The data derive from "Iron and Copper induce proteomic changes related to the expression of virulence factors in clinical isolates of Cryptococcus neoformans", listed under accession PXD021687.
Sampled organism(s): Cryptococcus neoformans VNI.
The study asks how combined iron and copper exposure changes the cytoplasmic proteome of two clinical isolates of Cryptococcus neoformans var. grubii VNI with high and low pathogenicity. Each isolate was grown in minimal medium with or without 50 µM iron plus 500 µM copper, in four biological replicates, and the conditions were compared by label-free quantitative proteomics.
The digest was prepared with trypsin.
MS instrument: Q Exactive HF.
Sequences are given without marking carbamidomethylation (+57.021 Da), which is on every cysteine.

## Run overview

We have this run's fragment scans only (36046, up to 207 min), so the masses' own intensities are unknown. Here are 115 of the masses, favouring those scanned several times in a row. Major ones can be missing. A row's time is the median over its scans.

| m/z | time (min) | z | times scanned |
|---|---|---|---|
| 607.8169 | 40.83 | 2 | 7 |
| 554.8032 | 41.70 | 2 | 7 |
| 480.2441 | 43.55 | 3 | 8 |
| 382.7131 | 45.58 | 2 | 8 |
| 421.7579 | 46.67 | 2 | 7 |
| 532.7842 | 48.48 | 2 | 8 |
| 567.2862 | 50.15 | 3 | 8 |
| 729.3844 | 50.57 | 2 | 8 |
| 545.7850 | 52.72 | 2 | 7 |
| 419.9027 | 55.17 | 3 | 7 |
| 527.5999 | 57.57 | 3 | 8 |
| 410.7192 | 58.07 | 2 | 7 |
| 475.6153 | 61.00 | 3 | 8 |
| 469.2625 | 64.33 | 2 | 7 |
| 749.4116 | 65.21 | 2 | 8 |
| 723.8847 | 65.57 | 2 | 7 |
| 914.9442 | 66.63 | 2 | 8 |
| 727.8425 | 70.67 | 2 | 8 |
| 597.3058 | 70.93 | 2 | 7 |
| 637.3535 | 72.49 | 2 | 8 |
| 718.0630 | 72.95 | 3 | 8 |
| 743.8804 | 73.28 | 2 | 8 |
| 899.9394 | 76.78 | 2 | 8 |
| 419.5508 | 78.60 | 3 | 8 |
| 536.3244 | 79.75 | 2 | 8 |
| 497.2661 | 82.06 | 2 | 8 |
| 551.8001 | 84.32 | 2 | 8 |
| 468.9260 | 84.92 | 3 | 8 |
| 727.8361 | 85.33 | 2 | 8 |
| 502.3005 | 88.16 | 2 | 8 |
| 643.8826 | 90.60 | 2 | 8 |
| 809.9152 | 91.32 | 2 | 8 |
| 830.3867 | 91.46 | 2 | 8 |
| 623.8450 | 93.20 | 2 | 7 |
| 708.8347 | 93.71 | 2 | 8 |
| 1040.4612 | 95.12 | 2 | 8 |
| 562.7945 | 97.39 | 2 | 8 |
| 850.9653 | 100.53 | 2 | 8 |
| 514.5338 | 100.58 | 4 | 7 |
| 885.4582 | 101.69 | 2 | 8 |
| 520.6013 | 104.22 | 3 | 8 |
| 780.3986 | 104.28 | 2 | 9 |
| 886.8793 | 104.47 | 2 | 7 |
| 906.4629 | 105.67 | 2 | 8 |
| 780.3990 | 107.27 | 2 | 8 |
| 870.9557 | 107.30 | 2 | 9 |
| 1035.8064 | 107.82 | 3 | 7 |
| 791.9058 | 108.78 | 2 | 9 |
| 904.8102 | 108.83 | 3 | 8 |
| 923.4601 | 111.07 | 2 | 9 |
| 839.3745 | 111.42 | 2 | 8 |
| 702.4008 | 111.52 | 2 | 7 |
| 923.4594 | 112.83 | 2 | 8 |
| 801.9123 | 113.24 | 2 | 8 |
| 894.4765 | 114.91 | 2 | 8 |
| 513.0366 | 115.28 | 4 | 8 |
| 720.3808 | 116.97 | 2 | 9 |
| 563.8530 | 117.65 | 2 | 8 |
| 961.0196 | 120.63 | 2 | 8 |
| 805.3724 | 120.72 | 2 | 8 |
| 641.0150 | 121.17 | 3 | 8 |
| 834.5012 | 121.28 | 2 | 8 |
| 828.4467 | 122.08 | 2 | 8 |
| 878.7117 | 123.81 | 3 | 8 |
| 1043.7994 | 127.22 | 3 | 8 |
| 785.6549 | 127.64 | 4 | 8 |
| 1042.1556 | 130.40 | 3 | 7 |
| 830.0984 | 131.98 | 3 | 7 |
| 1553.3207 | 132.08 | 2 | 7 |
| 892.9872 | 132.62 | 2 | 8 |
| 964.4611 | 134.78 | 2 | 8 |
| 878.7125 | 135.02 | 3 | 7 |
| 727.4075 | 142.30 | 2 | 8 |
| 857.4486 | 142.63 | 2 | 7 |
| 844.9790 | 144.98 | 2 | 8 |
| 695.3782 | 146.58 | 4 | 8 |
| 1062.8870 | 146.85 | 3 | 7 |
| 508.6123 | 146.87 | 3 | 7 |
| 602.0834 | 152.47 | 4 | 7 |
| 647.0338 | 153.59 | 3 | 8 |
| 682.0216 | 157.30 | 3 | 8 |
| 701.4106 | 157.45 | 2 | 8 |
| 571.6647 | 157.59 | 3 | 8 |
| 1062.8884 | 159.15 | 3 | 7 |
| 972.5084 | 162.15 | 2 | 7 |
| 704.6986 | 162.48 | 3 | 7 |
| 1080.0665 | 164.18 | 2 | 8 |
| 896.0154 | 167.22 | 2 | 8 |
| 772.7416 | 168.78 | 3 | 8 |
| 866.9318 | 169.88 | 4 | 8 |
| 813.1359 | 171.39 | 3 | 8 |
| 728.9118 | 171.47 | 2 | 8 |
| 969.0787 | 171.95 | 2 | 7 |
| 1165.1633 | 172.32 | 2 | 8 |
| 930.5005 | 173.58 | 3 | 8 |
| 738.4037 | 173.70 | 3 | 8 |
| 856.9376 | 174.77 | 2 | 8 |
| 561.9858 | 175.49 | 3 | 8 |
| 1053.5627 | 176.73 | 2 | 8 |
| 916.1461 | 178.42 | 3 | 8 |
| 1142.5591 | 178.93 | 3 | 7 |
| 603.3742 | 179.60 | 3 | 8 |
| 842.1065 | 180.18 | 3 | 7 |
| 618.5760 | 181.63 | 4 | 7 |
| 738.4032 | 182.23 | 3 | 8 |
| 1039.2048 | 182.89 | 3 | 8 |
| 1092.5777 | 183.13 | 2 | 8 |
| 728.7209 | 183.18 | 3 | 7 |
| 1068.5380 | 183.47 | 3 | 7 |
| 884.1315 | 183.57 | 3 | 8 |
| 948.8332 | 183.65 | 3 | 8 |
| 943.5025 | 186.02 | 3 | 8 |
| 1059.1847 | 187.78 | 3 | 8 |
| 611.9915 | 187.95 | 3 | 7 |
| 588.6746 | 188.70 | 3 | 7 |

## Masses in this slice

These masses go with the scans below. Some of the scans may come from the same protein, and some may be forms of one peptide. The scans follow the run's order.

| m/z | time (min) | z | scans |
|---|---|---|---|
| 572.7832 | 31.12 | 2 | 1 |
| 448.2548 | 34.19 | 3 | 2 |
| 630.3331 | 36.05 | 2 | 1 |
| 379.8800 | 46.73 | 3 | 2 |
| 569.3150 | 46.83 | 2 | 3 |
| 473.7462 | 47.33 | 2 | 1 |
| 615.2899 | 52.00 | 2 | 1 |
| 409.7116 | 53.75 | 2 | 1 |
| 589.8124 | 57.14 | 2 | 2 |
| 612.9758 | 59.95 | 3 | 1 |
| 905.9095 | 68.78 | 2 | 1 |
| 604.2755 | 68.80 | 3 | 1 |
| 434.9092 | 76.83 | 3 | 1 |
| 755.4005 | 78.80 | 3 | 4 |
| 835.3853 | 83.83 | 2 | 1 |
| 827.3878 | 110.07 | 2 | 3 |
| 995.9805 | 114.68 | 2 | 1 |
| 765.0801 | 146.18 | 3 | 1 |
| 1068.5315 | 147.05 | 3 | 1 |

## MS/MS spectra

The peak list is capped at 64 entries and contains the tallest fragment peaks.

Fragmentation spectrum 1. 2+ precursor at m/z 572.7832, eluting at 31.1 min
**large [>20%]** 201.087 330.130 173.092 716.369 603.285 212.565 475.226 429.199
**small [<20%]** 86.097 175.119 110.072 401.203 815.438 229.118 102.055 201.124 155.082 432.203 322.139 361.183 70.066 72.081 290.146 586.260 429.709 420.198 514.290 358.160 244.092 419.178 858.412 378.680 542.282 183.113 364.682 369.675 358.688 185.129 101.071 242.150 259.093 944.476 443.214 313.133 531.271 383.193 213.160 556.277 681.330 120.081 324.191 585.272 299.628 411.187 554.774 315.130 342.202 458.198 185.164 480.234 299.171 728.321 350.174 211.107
Peak assignments: imm(V) (72.081), imm(L/I) (86.097), imm(Q) (101.071), imm(E) (102.055), a2 (173.092), y1 (175.119), internal VL-28 (185.164), b2 (201.087), internal EV-28 (201.124), internal EV-18 (211.107), internal VL (213.160), internal EV (229.118), internal LQ (242.150), internal EE (259.093), y2 (290.146), internal EVL-18 (324.191), b3 (330.130), internal EVL (342.202), y6-17^2 (350.174), internal EEV (358.160), y6^2 (358.688), y3 (361.183), a4 (401.203), b4-18 (411.187), b4 (429.199), y4-17 (458.198), y4 (475.226), a5 (514.290), b5 (542.282), y5-18 (585.272), y5-17 (586.260), y5 (603.285), y6 (716.369), y7 (815.438), y8 (944.476)
Rank 1: AEEVLQNADR, probability 0.99

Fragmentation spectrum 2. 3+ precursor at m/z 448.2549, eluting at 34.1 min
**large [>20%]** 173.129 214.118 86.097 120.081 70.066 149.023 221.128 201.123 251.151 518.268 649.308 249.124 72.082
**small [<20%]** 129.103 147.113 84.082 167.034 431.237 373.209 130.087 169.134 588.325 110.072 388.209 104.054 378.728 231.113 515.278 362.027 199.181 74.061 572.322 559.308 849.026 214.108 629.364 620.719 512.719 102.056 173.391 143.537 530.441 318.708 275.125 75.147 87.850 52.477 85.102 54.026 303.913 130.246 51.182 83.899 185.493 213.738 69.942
Peak assignments: imm(P) (70.066), imm(V) (72.082), y1^2 (74.061), imm(K-17) (84.082), imm(L/I) (86.097), imm(E) (102.056), imm(H) (110.072), y1-18 (129.103), y1-17 (130.087), y1 (147.113), a2 (173.129), b2 (201.123), y3 (373.209), internal LHH (388.209), y9^2 (515.278), y5 (559.308), b5 (588.325)
Rank 1: SLLHHPVVSPEK, probability 0.99

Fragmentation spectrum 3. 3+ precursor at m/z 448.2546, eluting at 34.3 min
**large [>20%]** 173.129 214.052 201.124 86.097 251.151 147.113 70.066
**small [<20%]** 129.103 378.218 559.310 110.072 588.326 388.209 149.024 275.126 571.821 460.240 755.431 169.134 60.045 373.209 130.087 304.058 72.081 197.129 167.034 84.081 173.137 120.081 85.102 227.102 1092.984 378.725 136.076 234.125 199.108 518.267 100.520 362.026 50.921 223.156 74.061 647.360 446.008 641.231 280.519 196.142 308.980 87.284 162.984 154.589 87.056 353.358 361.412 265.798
The same precursor as scan 2 and at about the same time. Recurring here: scan 2's b2, b5, y1, y1^2, y3 and y5.
Peak assignments: a1 (60.045), imm(P) (70.066), imm(V) (72.081), y1^2 (74.061), imm(K-17) (84.081), imm(L/I) (86.097), imm(H) (110.072), y1-18 (129.103), y1-17 (130.087), y1 (147.113), internal PV-28 (169.134), a2 (173.129), internal PV (197.129), internal PE-28 (199.108), b2 (201.124), internal LH-28 (223.156), internal PE (227.102), internal LH (251.151), internal HH (275.126), y3 (373.209), y7^2 (378.218), internal LHH (388.209), y4 (460.240), y5 (559.310), y10^2 (571.821), b5 (588.326), y7 (755.431)
Rank 1: SLLHHPVVSPEK, probability 0.99

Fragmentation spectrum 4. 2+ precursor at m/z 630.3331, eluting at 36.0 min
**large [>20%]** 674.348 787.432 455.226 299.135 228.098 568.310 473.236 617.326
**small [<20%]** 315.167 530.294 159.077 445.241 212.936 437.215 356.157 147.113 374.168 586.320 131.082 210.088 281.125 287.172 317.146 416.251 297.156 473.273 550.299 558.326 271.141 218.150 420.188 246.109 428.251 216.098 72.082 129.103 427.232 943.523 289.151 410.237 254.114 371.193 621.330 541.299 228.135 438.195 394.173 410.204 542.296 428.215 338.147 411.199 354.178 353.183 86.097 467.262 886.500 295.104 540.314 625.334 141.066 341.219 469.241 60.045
Peak assignments: imm(S) (60.045), imm(V) (72.082), imm(L/I) (86.097), y1-18 (129.103), a2 (131.082), b2-18 (141.066), y1 (147.113), b2 (159.077), internal SAG (216.098), y2 (218.150), b3-18 (228.098), internal AGV (228.135), b3 (246.109), a4 (289.151), b4-18 (299.135), internal SAGV (315.167), b4 (317.146), internal AGVL (341.219), b5-18 (356.157), b5 (374.168), y4 (416.251), a6 (445.241), b6-18 (455.226), b6 (473.236), y5 (473.273), y6 (530.294), y13-18^2 (542.296), a7 (558.326), b7-18 (568.310), b7 (586.320), y7 (617.326), parent-18^2 (621.330), b8-18 (625.334), y8 (674.348), y9 (787.432), y10 (886.500), y11 (943.523)
Rank 1: GTSAGVLGSGGPTAK, probability 0.99

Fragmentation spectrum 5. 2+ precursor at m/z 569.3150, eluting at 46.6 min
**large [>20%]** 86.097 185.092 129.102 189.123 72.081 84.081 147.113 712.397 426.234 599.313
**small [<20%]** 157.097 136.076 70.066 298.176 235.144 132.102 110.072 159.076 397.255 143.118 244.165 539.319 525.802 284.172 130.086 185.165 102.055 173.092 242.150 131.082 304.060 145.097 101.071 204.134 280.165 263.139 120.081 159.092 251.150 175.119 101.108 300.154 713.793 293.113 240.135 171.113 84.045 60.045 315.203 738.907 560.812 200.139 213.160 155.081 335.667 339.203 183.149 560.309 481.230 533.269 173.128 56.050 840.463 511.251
Peak assignments: a1 (60.045), imm(P) (70.066), imm(Q-17) (84.045), imm(K-17) (84.081), imm(L/I) (86.097), imm(Q) (101.071), imm(K) (101.108), imm(H) (110.072), y1-18 (129.102), y1-17 (130.086), y1 (147.113), a2 (157.097), b2 (185.092), internal LQ (242.150), internal LH (251.150), b3-18 (280.165), y2 (284.172), b3 (298.176), internal PLQ (339.203), y3 (397.255), b4 (426.234), y9^2 (525.802), b5 (539.319), parent-18^2 (560.309), parent-18^2 isotope (560.812), y5 (599.313), y6 (712.397), y7 (840.463)
Rank 1: SPLQISDLHK, probability 0.99

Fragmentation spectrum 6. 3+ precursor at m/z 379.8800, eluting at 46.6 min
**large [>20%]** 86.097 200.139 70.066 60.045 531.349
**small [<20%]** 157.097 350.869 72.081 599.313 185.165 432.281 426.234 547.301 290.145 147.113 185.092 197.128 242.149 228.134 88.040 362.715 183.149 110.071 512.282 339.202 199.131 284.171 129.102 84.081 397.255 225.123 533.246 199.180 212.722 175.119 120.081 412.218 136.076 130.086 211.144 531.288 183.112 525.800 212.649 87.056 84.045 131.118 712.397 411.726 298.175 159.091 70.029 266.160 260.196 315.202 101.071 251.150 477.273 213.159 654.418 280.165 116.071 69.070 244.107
Same neutral mass as scan 5, in a different charge state and at about the same time. Recurring here: that scan's b3, b4, y1, y2, y3, y5, y6 and y9^2.
Peak assignments: a1 (60.045), imm(P) (70.066), imm(Q-17) (84.045), imm(K-17) (84.081), imm(L/I) (86.097), imm(D) (88.040), imm(Q) (101.071), imm(H) (110.071), y1-18 (129.102), y1-17 (130.086), y1 (147.113), a2 (157.097), internal PL-28 (183.149), b2 (185.092), y3^2 (199.131), internal PL (211.144), internal LQ (242.149), internal LH (251.150), y2-18 (266.160), b3-18 (280.165), y2 (284.171), b3 (298.175), internal PLQ (339.202), y9^3 (350.869), y3 (397.255), y7-18^2 (411.726), y7-17^2 (412.218), b4 (426.234), y8^2 (477.273), y4 (512.282), y9^2 (525.800), y5 (599.313), y6 (712.397)
Rank 1: SPLQISDLHK, probability 0.99

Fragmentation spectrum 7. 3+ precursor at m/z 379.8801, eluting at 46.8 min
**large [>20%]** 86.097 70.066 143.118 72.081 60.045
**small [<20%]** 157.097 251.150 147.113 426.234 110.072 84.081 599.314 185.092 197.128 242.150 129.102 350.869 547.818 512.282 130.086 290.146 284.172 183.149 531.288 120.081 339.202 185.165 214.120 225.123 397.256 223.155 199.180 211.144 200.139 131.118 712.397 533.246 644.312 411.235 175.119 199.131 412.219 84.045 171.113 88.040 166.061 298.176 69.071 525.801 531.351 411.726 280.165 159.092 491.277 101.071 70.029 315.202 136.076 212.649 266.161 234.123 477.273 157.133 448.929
The same precursor as scan 6 and at about the same time. Shared peaks include that scan's y3, y3^2, y4, y5, y6, y8^2, y9^2 and y9^3.
Peak assignments: a1 (60.045), imm(P) (70.066), imm(Q-17) (84.045), imm(K-17) (84.081), imm(L/I) (86.097), imm(D) (88.040), imm(Q) (101.071), imm(H) (110.072), y1-18 (129.102), y1-17 (130.086), y1 (147.113), a2 (157.097), internal PL-28 (183.149), b2 (185.092), y3^2 (199.131), internal PL (211.144), internal LH-28 (223.155), internal LQ (242.150), internal LH (251.150), y2-18 (266.161), b3-18 (280.165), y2 (284.172), b3 (298.176), internal PLQ (339.202), y9^3 (350.869), y3 (397.256), y7-18^2 (411.726), y7-17^2 (412.219), b4 (426.234), y8^2 (477.273), y4 (512.282), y9^2 (525.801), y5 (599.314), y6 (712.397)
Rank 1: SPLQISDLHK, probability 0.99

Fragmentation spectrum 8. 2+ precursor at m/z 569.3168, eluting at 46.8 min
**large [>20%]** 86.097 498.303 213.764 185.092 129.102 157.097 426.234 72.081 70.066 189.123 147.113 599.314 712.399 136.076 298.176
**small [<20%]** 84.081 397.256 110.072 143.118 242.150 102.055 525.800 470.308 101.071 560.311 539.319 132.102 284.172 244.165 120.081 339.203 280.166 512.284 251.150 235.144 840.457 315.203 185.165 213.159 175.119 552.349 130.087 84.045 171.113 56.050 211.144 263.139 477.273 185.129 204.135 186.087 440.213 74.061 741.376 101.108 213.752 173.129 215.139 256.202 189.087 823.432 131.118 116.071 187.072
Same neutral mass as scan 7, at another charge and at about the same time. Recurring here: that scan's y1, y2, y3, y4, y5, y6, y8^2 and y9^2.
Peak assignments: imm(P) (70.066), imm(Q-17) (84.045), imm(K-17) (84.081), imm(L/I) (86.097), imm(Q) (101.071), imm(K) (101.108), imm(H) (110.072), y1-18 (129.102), y1-17 (130.087), y1 (147.113), a2 (157.097), b2 (185.092), internal PL (211.144), internal LQ (242.150), internal LH (251.150), b3-18 (280.166), y2 (284.172), b3 (298.176), internal PLQ (339.203), y3 (397.256), b4 (426.234), y8^2 (477.273), y4 (512.284), y9^2 (525.800), b5 (539.319), parent-18^2 (560.311), y5 (599.314), y6 (712.399), b7 (741.376), y7-17 (823.432), y7 (840.457)
Rank 1: SPLQISDLHK, probability 0.99

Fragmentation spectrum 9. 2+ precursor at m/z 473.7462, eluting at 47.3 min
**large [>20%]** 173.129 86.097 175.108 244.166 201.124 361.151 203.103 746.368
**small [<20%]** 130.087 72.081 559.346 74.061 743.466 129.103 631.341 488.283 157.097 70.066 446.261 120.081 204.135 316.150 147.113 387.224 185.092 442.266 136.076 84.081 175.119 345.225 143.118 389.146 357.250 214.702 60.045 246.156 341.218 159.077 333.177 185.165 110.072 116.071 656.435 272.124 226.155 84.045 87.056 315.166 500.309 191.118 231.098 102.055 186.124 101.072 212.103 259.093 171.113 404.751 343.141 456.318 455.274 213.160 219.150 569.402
Peak assignments: -
Rank 1: none found
Several fragments fit a peptide of similar m/z: TTSSLVIPK [z=2] - y1 (147.113), b2 (203.103), y2 (244.166), y3 (357.250), y4 (456.318), y5 (569.402), y6 (656.435), y7 (743.466)

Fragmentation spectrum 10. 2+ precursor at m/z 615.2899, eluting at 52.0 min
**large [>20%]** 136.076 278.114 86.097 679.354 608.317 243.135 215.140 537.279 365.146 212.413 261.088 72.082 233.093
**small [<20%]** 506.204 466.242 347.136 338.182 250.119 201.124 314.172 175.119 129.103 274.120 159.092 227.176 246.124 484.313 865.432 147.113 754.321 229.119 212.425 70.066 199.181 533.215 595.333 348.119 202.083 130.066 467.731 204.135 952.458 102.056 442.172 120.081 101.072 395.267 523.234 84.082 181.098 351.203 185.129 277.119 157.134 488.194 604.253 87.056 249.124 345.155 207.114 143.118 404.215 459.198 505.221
Peak assignments: imm(N) (87.056), imm(Q) (101.072), imm(Y) (136.076), imm(W) (159.092), y1 (175.119), internal NS (202.083), internal SW-28 (246.124), a2 (250.119), b2-17 (261.088), internal SW (274.120), b2 (278.114), y2 (338.182), internal SWA (345.155), b3-18 (347.136), b3-17 (348.119), b3 (365.146), internal NSWA (459.198), y3 (466.242), y8-18^2 (467.731), b4-18 (533.215), y4 (537.279), b5-18 (604.253), y5 (608.317), y6 (679.354), y7 (865.432), y8 (952.458)
Rank 1: YNSWAAAQYR, probability 0.99

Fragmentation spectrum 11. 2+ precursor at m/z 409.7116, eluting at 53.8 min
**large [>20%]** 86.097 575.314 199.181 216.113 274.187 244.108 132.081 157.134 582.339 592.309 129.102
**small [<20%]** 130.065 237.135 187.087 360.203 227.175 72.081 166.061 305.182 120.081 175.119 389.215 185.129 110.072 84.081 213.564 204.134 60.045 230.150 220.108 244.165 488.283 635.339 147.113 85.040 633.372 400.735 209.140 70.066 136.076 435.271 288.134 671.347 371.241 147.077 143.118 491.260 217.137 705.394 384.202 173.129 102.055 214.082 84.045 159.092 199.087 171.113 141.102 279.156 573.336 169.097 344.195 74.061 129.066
Peak assignments: imm(S) (60.045), imm(V) (72.081), imm(W) (159.092), y1 (175.119), a2 (216.113), b2 (244.108), y2 (274.187), y5-18^2 (279.156), y3 (389.215), y4 (488.283), y5 (575.314)
Rank 1: GWSVDVR, probability 0.99

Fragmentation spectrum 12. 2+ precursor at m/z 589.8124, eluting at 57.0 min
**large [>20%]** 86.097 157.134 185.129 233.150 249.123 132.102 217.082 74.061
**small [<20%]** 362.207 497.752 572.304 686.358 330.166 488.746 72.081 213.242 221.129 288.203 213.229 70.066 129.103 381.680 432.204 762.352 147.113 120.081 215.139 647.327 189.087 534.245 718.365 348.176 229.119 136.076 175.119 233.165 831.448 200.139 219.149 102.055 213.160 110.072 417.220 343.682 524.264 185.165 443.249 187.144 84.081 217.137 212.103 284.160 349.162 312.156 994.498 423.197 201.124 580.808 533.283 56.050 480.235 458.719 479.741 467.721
Peak assignments: -
Rank 1: unknown

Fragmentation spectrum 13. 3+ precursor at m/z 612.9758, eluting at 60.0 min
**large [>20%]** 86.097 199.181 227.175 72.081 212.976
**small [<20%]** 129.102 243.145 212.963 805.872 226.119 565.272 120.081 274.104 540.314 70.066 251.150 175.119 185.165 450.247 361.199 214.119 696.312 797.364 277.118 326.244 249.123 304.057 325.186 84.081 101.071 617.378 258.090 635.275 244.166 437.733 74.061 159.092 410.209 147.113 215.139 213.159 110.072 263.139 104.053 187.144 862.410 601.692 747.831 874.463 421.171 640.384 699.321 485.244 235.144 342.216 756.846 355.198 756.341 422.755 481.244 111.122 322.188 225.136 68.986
Peak assignments: imm(P) (70.066), imm(V) (72.081), imm(T) (74.061), imm(K-17) (84.081), imm(L/I) (86.097), imm(Q) (101.071), imm(M) (104.053), imm(F) (120.081), y1 (175.119), internal LV-28 (185.165), a2 (199.181), internal LV (213.159), internal VN (214.119), b2 (227.175), internal NK (243.145), y2 (322.188), b3 (326.244), internal VNK (342.216), y3 (450.247), y4 (565.272), y10^2 (635.275), y5 (696.312), y11^2 (699.321), y12-17^2 (747.831), y12^2 (756.341), y12^2 isotope (756.846), y6 (797.364), y13^2 (805.872), y14^2 (862.410)
Rank 1: LLVNKPSCQTMDQFR, probability 0.99

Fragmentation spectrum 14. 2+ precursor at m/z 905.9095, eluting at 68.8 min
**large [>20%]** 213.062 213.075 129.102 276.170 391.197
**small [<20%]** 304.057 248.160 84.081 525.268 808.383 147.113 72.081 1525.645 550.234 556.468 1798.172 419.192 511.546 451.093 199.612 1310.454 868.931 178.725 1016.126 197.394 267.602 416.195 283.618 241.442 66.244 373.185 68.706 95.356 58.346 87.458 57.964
Peak assignments: imm(K-17) (84.081), y1-18 (129.102), y1 (147.113), y2 (248.160), b2 (276.170), b3-18 (373.185), b3 (391.197), y5 (525.268), y8 (808.383)
Rank 1: FKDFMGNYGPEGGYTK, probability 0.90

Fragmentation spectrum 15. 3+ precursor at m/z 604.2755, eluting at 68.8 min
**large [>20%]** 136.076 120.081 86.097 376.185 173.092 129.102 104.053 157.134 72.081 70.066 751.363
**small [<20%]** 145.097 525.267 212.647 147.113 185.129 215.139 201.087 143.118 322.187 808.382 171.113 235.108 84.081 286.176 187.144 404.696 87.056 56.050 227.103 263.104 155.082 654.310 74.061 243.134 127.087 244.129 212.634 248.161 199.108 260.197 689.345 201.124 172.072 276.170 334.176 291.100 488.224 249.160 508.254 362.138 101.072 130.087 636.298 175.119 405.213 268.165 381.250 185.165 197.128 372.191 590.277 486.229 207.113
The same neutral mass as scan 14, in a different charge state and at about the same time. Shared peaks include that scan's b2, y1, y2, y5 and y8.
Peak assignments: imm(P) (70.066), y1^2 (74.061), imm(K-17) (84.081), imm(N) (87.056), imm(M) (104.053), imm(F) (120.081), internal GP-28 (127.087), y1-18 (129.102), y1-17 (130.087), imm(Y) (136.076), y1 (147.113), internal GP (155.082), internal GN (172.072), internal PE-28 (199.108), internal PE (227.103), internal DF-28 (235.108), internal KD (244.129), y2 (248.161), internal DF (263.104), b2 (276.170), y7^2 (376.185), y8^2 (404.696), y9^2 (486.229), y5 (525.267), y6-18 (636.298), y6 (654.310), y7 (751.363), y8 (808.382)
Rank 1: FKDFMGNYGPEGGYTK, probability 0.99

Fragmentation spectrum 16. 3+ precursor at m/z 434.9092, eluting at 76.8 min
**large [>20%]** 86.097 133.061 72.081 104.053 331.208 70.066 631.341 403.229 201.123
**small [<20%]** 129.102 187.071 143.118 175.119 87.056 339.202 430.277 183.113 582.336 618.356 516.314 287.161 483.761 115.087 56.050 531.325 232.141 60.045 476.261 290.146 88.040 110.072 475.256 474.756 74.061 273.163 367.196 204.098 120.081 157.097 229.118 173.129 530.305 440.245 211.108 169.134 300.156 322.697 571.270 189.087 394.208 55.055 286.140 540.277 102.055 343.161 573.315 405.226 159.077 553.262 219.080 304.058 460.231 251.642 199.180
Peak assignments: imm(P) (70.066), imm(V) (72.081), imm(L/I) (86.097), imm(D) (88.040), imm(H) (110.072), y1 (175.119), b6^2 (287.161), y2 (290.146), b8^2 (394.208), y3 (403.229), y7-18^2 (405.226), b5 (476.261), y4 (516.314), b6 (573.315), y5 (631.341)
Rank 1: APHGLPVDLLDR, probability 0.90
Probable second peptide in the scan: EVGVGEISTVVGR [z=3] - b2 (229.118), y2 (232.141), b3 (286.140), y3 (331.208), y4 (430.277), y5 (531.325), b6 (571.270), y6 (618.356)

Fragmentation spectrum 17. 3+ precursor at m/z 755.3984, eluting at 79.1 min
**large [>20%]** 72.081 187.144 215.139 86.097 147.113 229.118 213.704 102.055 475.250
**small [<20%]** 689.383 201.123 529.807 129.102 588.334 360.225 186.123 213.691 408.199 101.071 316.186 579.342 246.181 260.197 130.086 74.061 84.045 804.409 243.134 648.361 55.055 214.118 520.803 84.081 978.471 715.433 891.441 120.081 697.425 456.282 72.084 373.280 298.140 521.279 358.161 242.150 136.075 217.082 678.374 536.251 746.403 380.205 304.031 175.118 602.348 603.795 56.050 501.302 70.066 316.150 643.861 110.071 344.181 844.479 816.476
Peak assignments: imm(V) (72.081), y1^2 (74.061), imm(E-18) (84.045), imm(K-17) (84.081), imm(L/I) (86.097), imm(E) (102.055), y1-18 (129.102), y1-17 (130.086), y1 (147.113), internal GK (186.123), a2 (187.144), internal EV-28 (201.123), internal NV (214.118), b2 (215.139), internal ES (217.082), internal EV (229.118), b5-18^2 (242.150), internal LE (243.134), y2 (246.181), internal VES-18 (298.140), internal VES (316.150), b3 (316.186), internal TLE (344.181), internal EVE (358.161), y3 (360.225), b9-18^2 (456.282), y4 (475.250), b5 (501.302), b10-18^2 (520.803), b10^2 (529.807), b11^2 (579.342), y5 (588.334), b6 (602.348), y11^2 (603.795), b12^2 (643.861), b13-18^2 (678.374), y6 (689.383), b7-18 (697.425), b7 (715.433), y7 (804.409), b8 (816.476), y8 (891.441), y9 (978.471)
Rank 1: TLTGKTITLEVESSDTIDNVK, probability 0.99

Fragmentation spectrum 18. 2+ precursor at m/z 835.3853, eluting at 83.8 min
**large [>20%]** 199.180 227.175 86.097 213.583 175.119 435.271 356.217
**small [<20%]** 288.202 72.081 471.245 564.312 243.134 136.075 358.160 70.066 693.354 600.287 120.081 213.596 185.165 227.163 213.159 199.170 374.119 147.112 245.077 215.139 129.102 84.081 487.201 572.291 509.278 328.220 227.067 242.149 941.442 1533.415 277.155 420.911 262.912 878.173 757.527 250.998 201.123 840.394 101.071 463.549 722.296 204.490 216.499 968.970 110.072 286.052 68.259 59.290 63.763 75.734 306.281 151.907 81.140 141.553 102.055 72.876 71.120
Peak assignments: imm(L/I) (86.097), imm(E) (102.055), imm(F) (120.081), y1 (175.119), a2 (199.180), internal LE-28 (215.139), internal ED-18 (227.067), b2 (227.175), internal LE (243.134), internal ED (245.077), y2 (288.202), a3 (328.220), b3 (356.217), internal LED (358.160), internal EDE (374.119), y3 (435.271), b4 (471.245), internal LEDE (487.201), y4 (564.312), a5 (572.291), b5 (600.287), y5 (693.354), y11^2 (722.296), y6 (840.394), y7 (941.442)
Rank 1: LLEDEETM[+15.9949]EEFLR, probability 0.99

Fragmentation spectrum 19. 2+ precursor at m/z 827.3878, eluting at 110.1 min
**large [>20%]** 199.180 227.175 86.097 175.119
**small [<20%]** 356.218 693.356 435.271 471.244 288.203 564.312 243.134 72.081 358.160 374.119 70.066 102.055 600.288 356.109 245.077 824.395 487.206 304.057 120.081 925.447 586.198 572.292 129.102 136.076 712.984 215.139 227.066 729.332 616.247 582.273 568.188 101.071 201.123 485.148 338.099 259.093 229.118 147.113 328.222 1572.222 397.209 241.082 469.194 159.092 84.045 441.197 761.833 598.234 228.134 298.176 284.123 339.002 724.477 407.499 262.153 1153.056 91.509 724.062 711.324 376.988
Relative to scan 18, this peptide measures about 16.00 Da lighter. Shared peaks include that scan's b3, b4, b5, y1, y2, y3, y4 and y5. Shifted by that mass: scan 18's y6 to 824.395, y7 to 925.447.
Peak assignments: imm(E-18) (84.045), imm(L/I) (86.097), imm(E) (102.055), imm(F) (120.081), y1 (175.119), a2 (199.180), internal LE-28 (215.139), internal ED-18 (227.066), b2 (227.175), internal EE-18 (241.082), internal LE (243.134), internal ED (245.077), internal EE (259.093), y2 (288.203), a3 (328.222), internal EDE-18 (356.109), b3 (356.218), internal LED (358.160), internal EDE (374.119), y3 (435.271), b4 (471.244), internal LEDE (487.206), y4 (564.312), a5 (572.292), b5-18 (582.273), b5 (600.288), y5 (693.356), b6-18 (711.324), b6 (729.332), y12-18^2 (761.833), y6 (824.395), y7 (925.447)
Rank 1: LLEDEETMEEFLR, probability 0.99

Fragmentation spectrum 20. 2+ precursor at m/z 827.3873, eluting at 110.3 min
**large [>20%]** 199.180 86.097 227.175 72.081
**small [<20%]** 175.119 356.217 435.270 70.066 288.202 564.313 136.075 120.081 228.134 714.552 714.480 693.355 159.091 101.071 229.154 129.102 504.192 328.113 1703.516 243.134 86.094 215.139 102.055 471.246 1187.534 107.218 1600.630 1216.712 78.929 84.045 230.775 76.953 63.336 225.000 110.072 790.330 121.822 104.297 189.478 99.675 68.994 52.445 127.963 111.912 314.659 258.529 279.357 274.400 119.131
The same precursor as scan 19 and at about the same time. The peaks in common include scan 19's b2, b3, b4, y1, y2, y3, y4 and y5.
Peak assignments: imm(E-18) (84.045), imm(L/I) (86.097), imm(E) (102.055), imm(F) (120.081), y1 (175.119), a2 (199.180), internal LE-28 (215.139), b2 (227.175), internal LE (243.134), y2 (288.202), b3 (356.217), y3 (435.270), b4 (471.246), y4 (564.313), y5 (693.355)
Rank 1: LLEDEETMEEFLR, probability 0.99

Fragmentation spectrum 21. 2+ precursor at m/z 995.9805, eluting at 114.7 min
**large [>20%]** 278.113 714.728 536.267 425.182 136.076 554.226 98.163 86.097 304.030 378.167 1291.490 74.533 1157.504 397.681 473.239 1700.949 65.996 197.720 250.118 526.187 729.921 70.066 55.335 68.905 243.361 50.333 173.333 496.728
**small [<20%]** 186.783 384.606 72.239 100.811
Peak assignments: imm(P) (70.066), imm(L/I) (86.097), imm(Y) (136.076), a2 (250.118), b2 (278.113), internal FET (378.167), b3 (425.182), y5 (536.267), b4 (554.226)
Rank 1: YNFETLCPVFAISNTSK, probability 0.90

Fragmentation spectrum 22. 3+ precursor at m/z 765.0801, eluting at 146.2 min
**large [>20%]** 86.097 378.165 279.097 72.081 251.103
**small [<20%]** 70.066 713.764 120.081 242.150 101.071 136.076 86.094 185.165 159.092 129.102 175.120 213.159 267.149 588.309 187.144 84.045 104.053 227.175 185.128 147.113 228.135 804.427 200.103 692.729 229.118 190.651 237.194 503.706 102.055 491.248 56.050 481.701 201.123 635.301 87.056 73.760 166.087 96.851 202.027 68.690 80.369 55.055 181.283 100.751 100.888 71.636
Peak assignments: -
Rank 1: no reliable match

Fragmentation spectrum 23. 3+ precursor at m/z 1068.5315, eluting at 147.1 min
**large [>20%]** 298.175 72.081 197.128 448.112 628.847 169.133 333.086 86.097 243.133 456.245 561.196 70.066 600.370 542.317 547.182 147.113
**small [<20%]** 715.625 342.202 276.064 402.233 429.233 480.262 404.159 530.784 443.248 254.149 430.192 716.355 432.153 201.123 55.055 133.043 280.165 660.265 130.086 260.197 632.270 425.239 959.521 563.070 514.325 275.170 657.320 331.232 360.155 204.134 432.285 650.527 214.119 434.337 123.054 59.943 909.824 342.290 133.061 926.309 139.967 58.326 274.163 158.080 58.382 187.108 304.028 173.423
Peak assignments: imm(P) (70.066), imm(V) (72.081), imm(L/I) (86.097), y1-17 (130.086), imm(C(cam)) (133.043), y1 (147.113), b2 (243.133), y2 (260.197), internal PVT-18 (280.165), internal PVT (298.175), y3 (331.232), internal DCG (333.086), b3 (342.202), internal PFD (360.155), internal DLSI (429.233), internal CGDV (432.153), y4 (432.285), internal DCGD (448.112), b4 (456.245), y9^2 (480.262), y10^2 (530.784), y6 (600.370), y12^2 (628.847), internal PVTPFD (657.320), b6 (716.355), y9 (959.521)
Rank 1: LEVNPYSGDLSILDCGDVPVTPFDPATAIK, probability 0.90

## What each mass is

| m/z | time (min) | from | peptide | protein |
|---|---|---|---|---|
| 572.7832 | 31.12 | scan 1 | AEEVLQNADR | Fimbrin (J9VVR1) |
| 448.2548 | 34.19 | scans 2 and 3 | SLLHHPVVSPEK | Agmatinase (J9VT92) |
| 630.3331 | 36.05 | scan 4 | GTSAGVLGSGGPTAK | triacylglycerol lipase (J9W153) |
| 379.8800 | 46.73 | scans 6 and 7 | SPLQISDLHK | Fimbrin (J9VVR1) |
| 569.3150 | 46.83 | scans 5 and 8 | SPLQISDLHK | Fimbrin (J9VVR1) |
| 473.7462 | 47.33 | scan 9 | unknown | - |
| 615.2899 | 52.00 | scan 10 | YNSWAAAQYR | ADP-ribosylation factor GTPase-activating protein 1 (J9VRH3) |
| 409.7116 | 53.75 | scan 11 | GWSVDVR | triacylglycerol lipase (J9W153) |
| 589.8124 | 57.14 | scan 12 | unknown | - |
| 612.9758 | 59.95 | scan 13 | LLVNKPSCQTMDQFR | Uncharacterized protein (J9VH65) |
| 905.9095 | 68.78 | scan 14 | FKDFMGNYGPEGGYTK | ADP-ribosylation factor GTPase-activating protein 1 (J9VRH3) |
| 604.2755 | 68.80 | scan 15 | FKDFMGNYGPEGGYTK | ADP-ribosylation factor GTPase-activating protein 1 (J9VRH3) |
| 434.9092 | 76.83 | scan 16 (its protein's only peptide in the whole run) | APHGLPVDLLDR | RuvB-like helicase (J9VKM9) (rests on one peptide) |
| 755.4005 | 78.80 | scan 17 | TLTGKTITLEVESSDTIDNVK | Polyubiquitin (J9VXH6) |
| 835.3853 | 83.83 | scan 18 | LLEDEETM[+15.9949]EEFLR | Fimbrin (J9VVR1) |
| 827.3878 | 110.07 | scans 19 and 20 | LLEDEETMEEFLR | Fimbrin (J9VVR1) |
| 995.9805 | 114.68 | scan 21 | YNFETLCPVFAISNTSK | Uncharacterized protein (J9VH65) |
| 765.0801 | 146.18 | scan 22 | unknown | - |
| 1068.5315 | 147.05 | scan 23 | LEVNPYSGDLSILDCGDVPVTPFDPATAIK | Agmatinase (J9VT92) |

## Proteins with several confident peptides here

- Scans 1, 5, 6, 7, 8, 18, 19 and 20: 3 peptides of Fimbrin (CNAG_04738, J9VVR1). These scans cover residues 254-266, 318-327 and 329-338 of its 624 residues.
- Scans 2, 3 and 23: 2 peptides of Agmatinase (CNAG_01231, J9VT92). These scans cover residues 112-141 and 149-160 of its 398 residues.
- Scans 4 and 11: 2 peptides of triacylglycerol lipase (CNAG_01601, J9W153). These scans cover residues 228-242 and 412-418 of its 529 residues.
- Scans 10, 14 and 15: 2 peptides of ADP-ribosylation factor GTPase-activating protein 1 (CNAG_05050, J9VRH3). These scans cover residues 83-98 and 106-115 of its 420 residues.
- Scans 13 and 21: 2 peptides of Uncharacterized protein (CNAG_00586, J9VH65). These scans cover residues 27-58 of its 109 residues.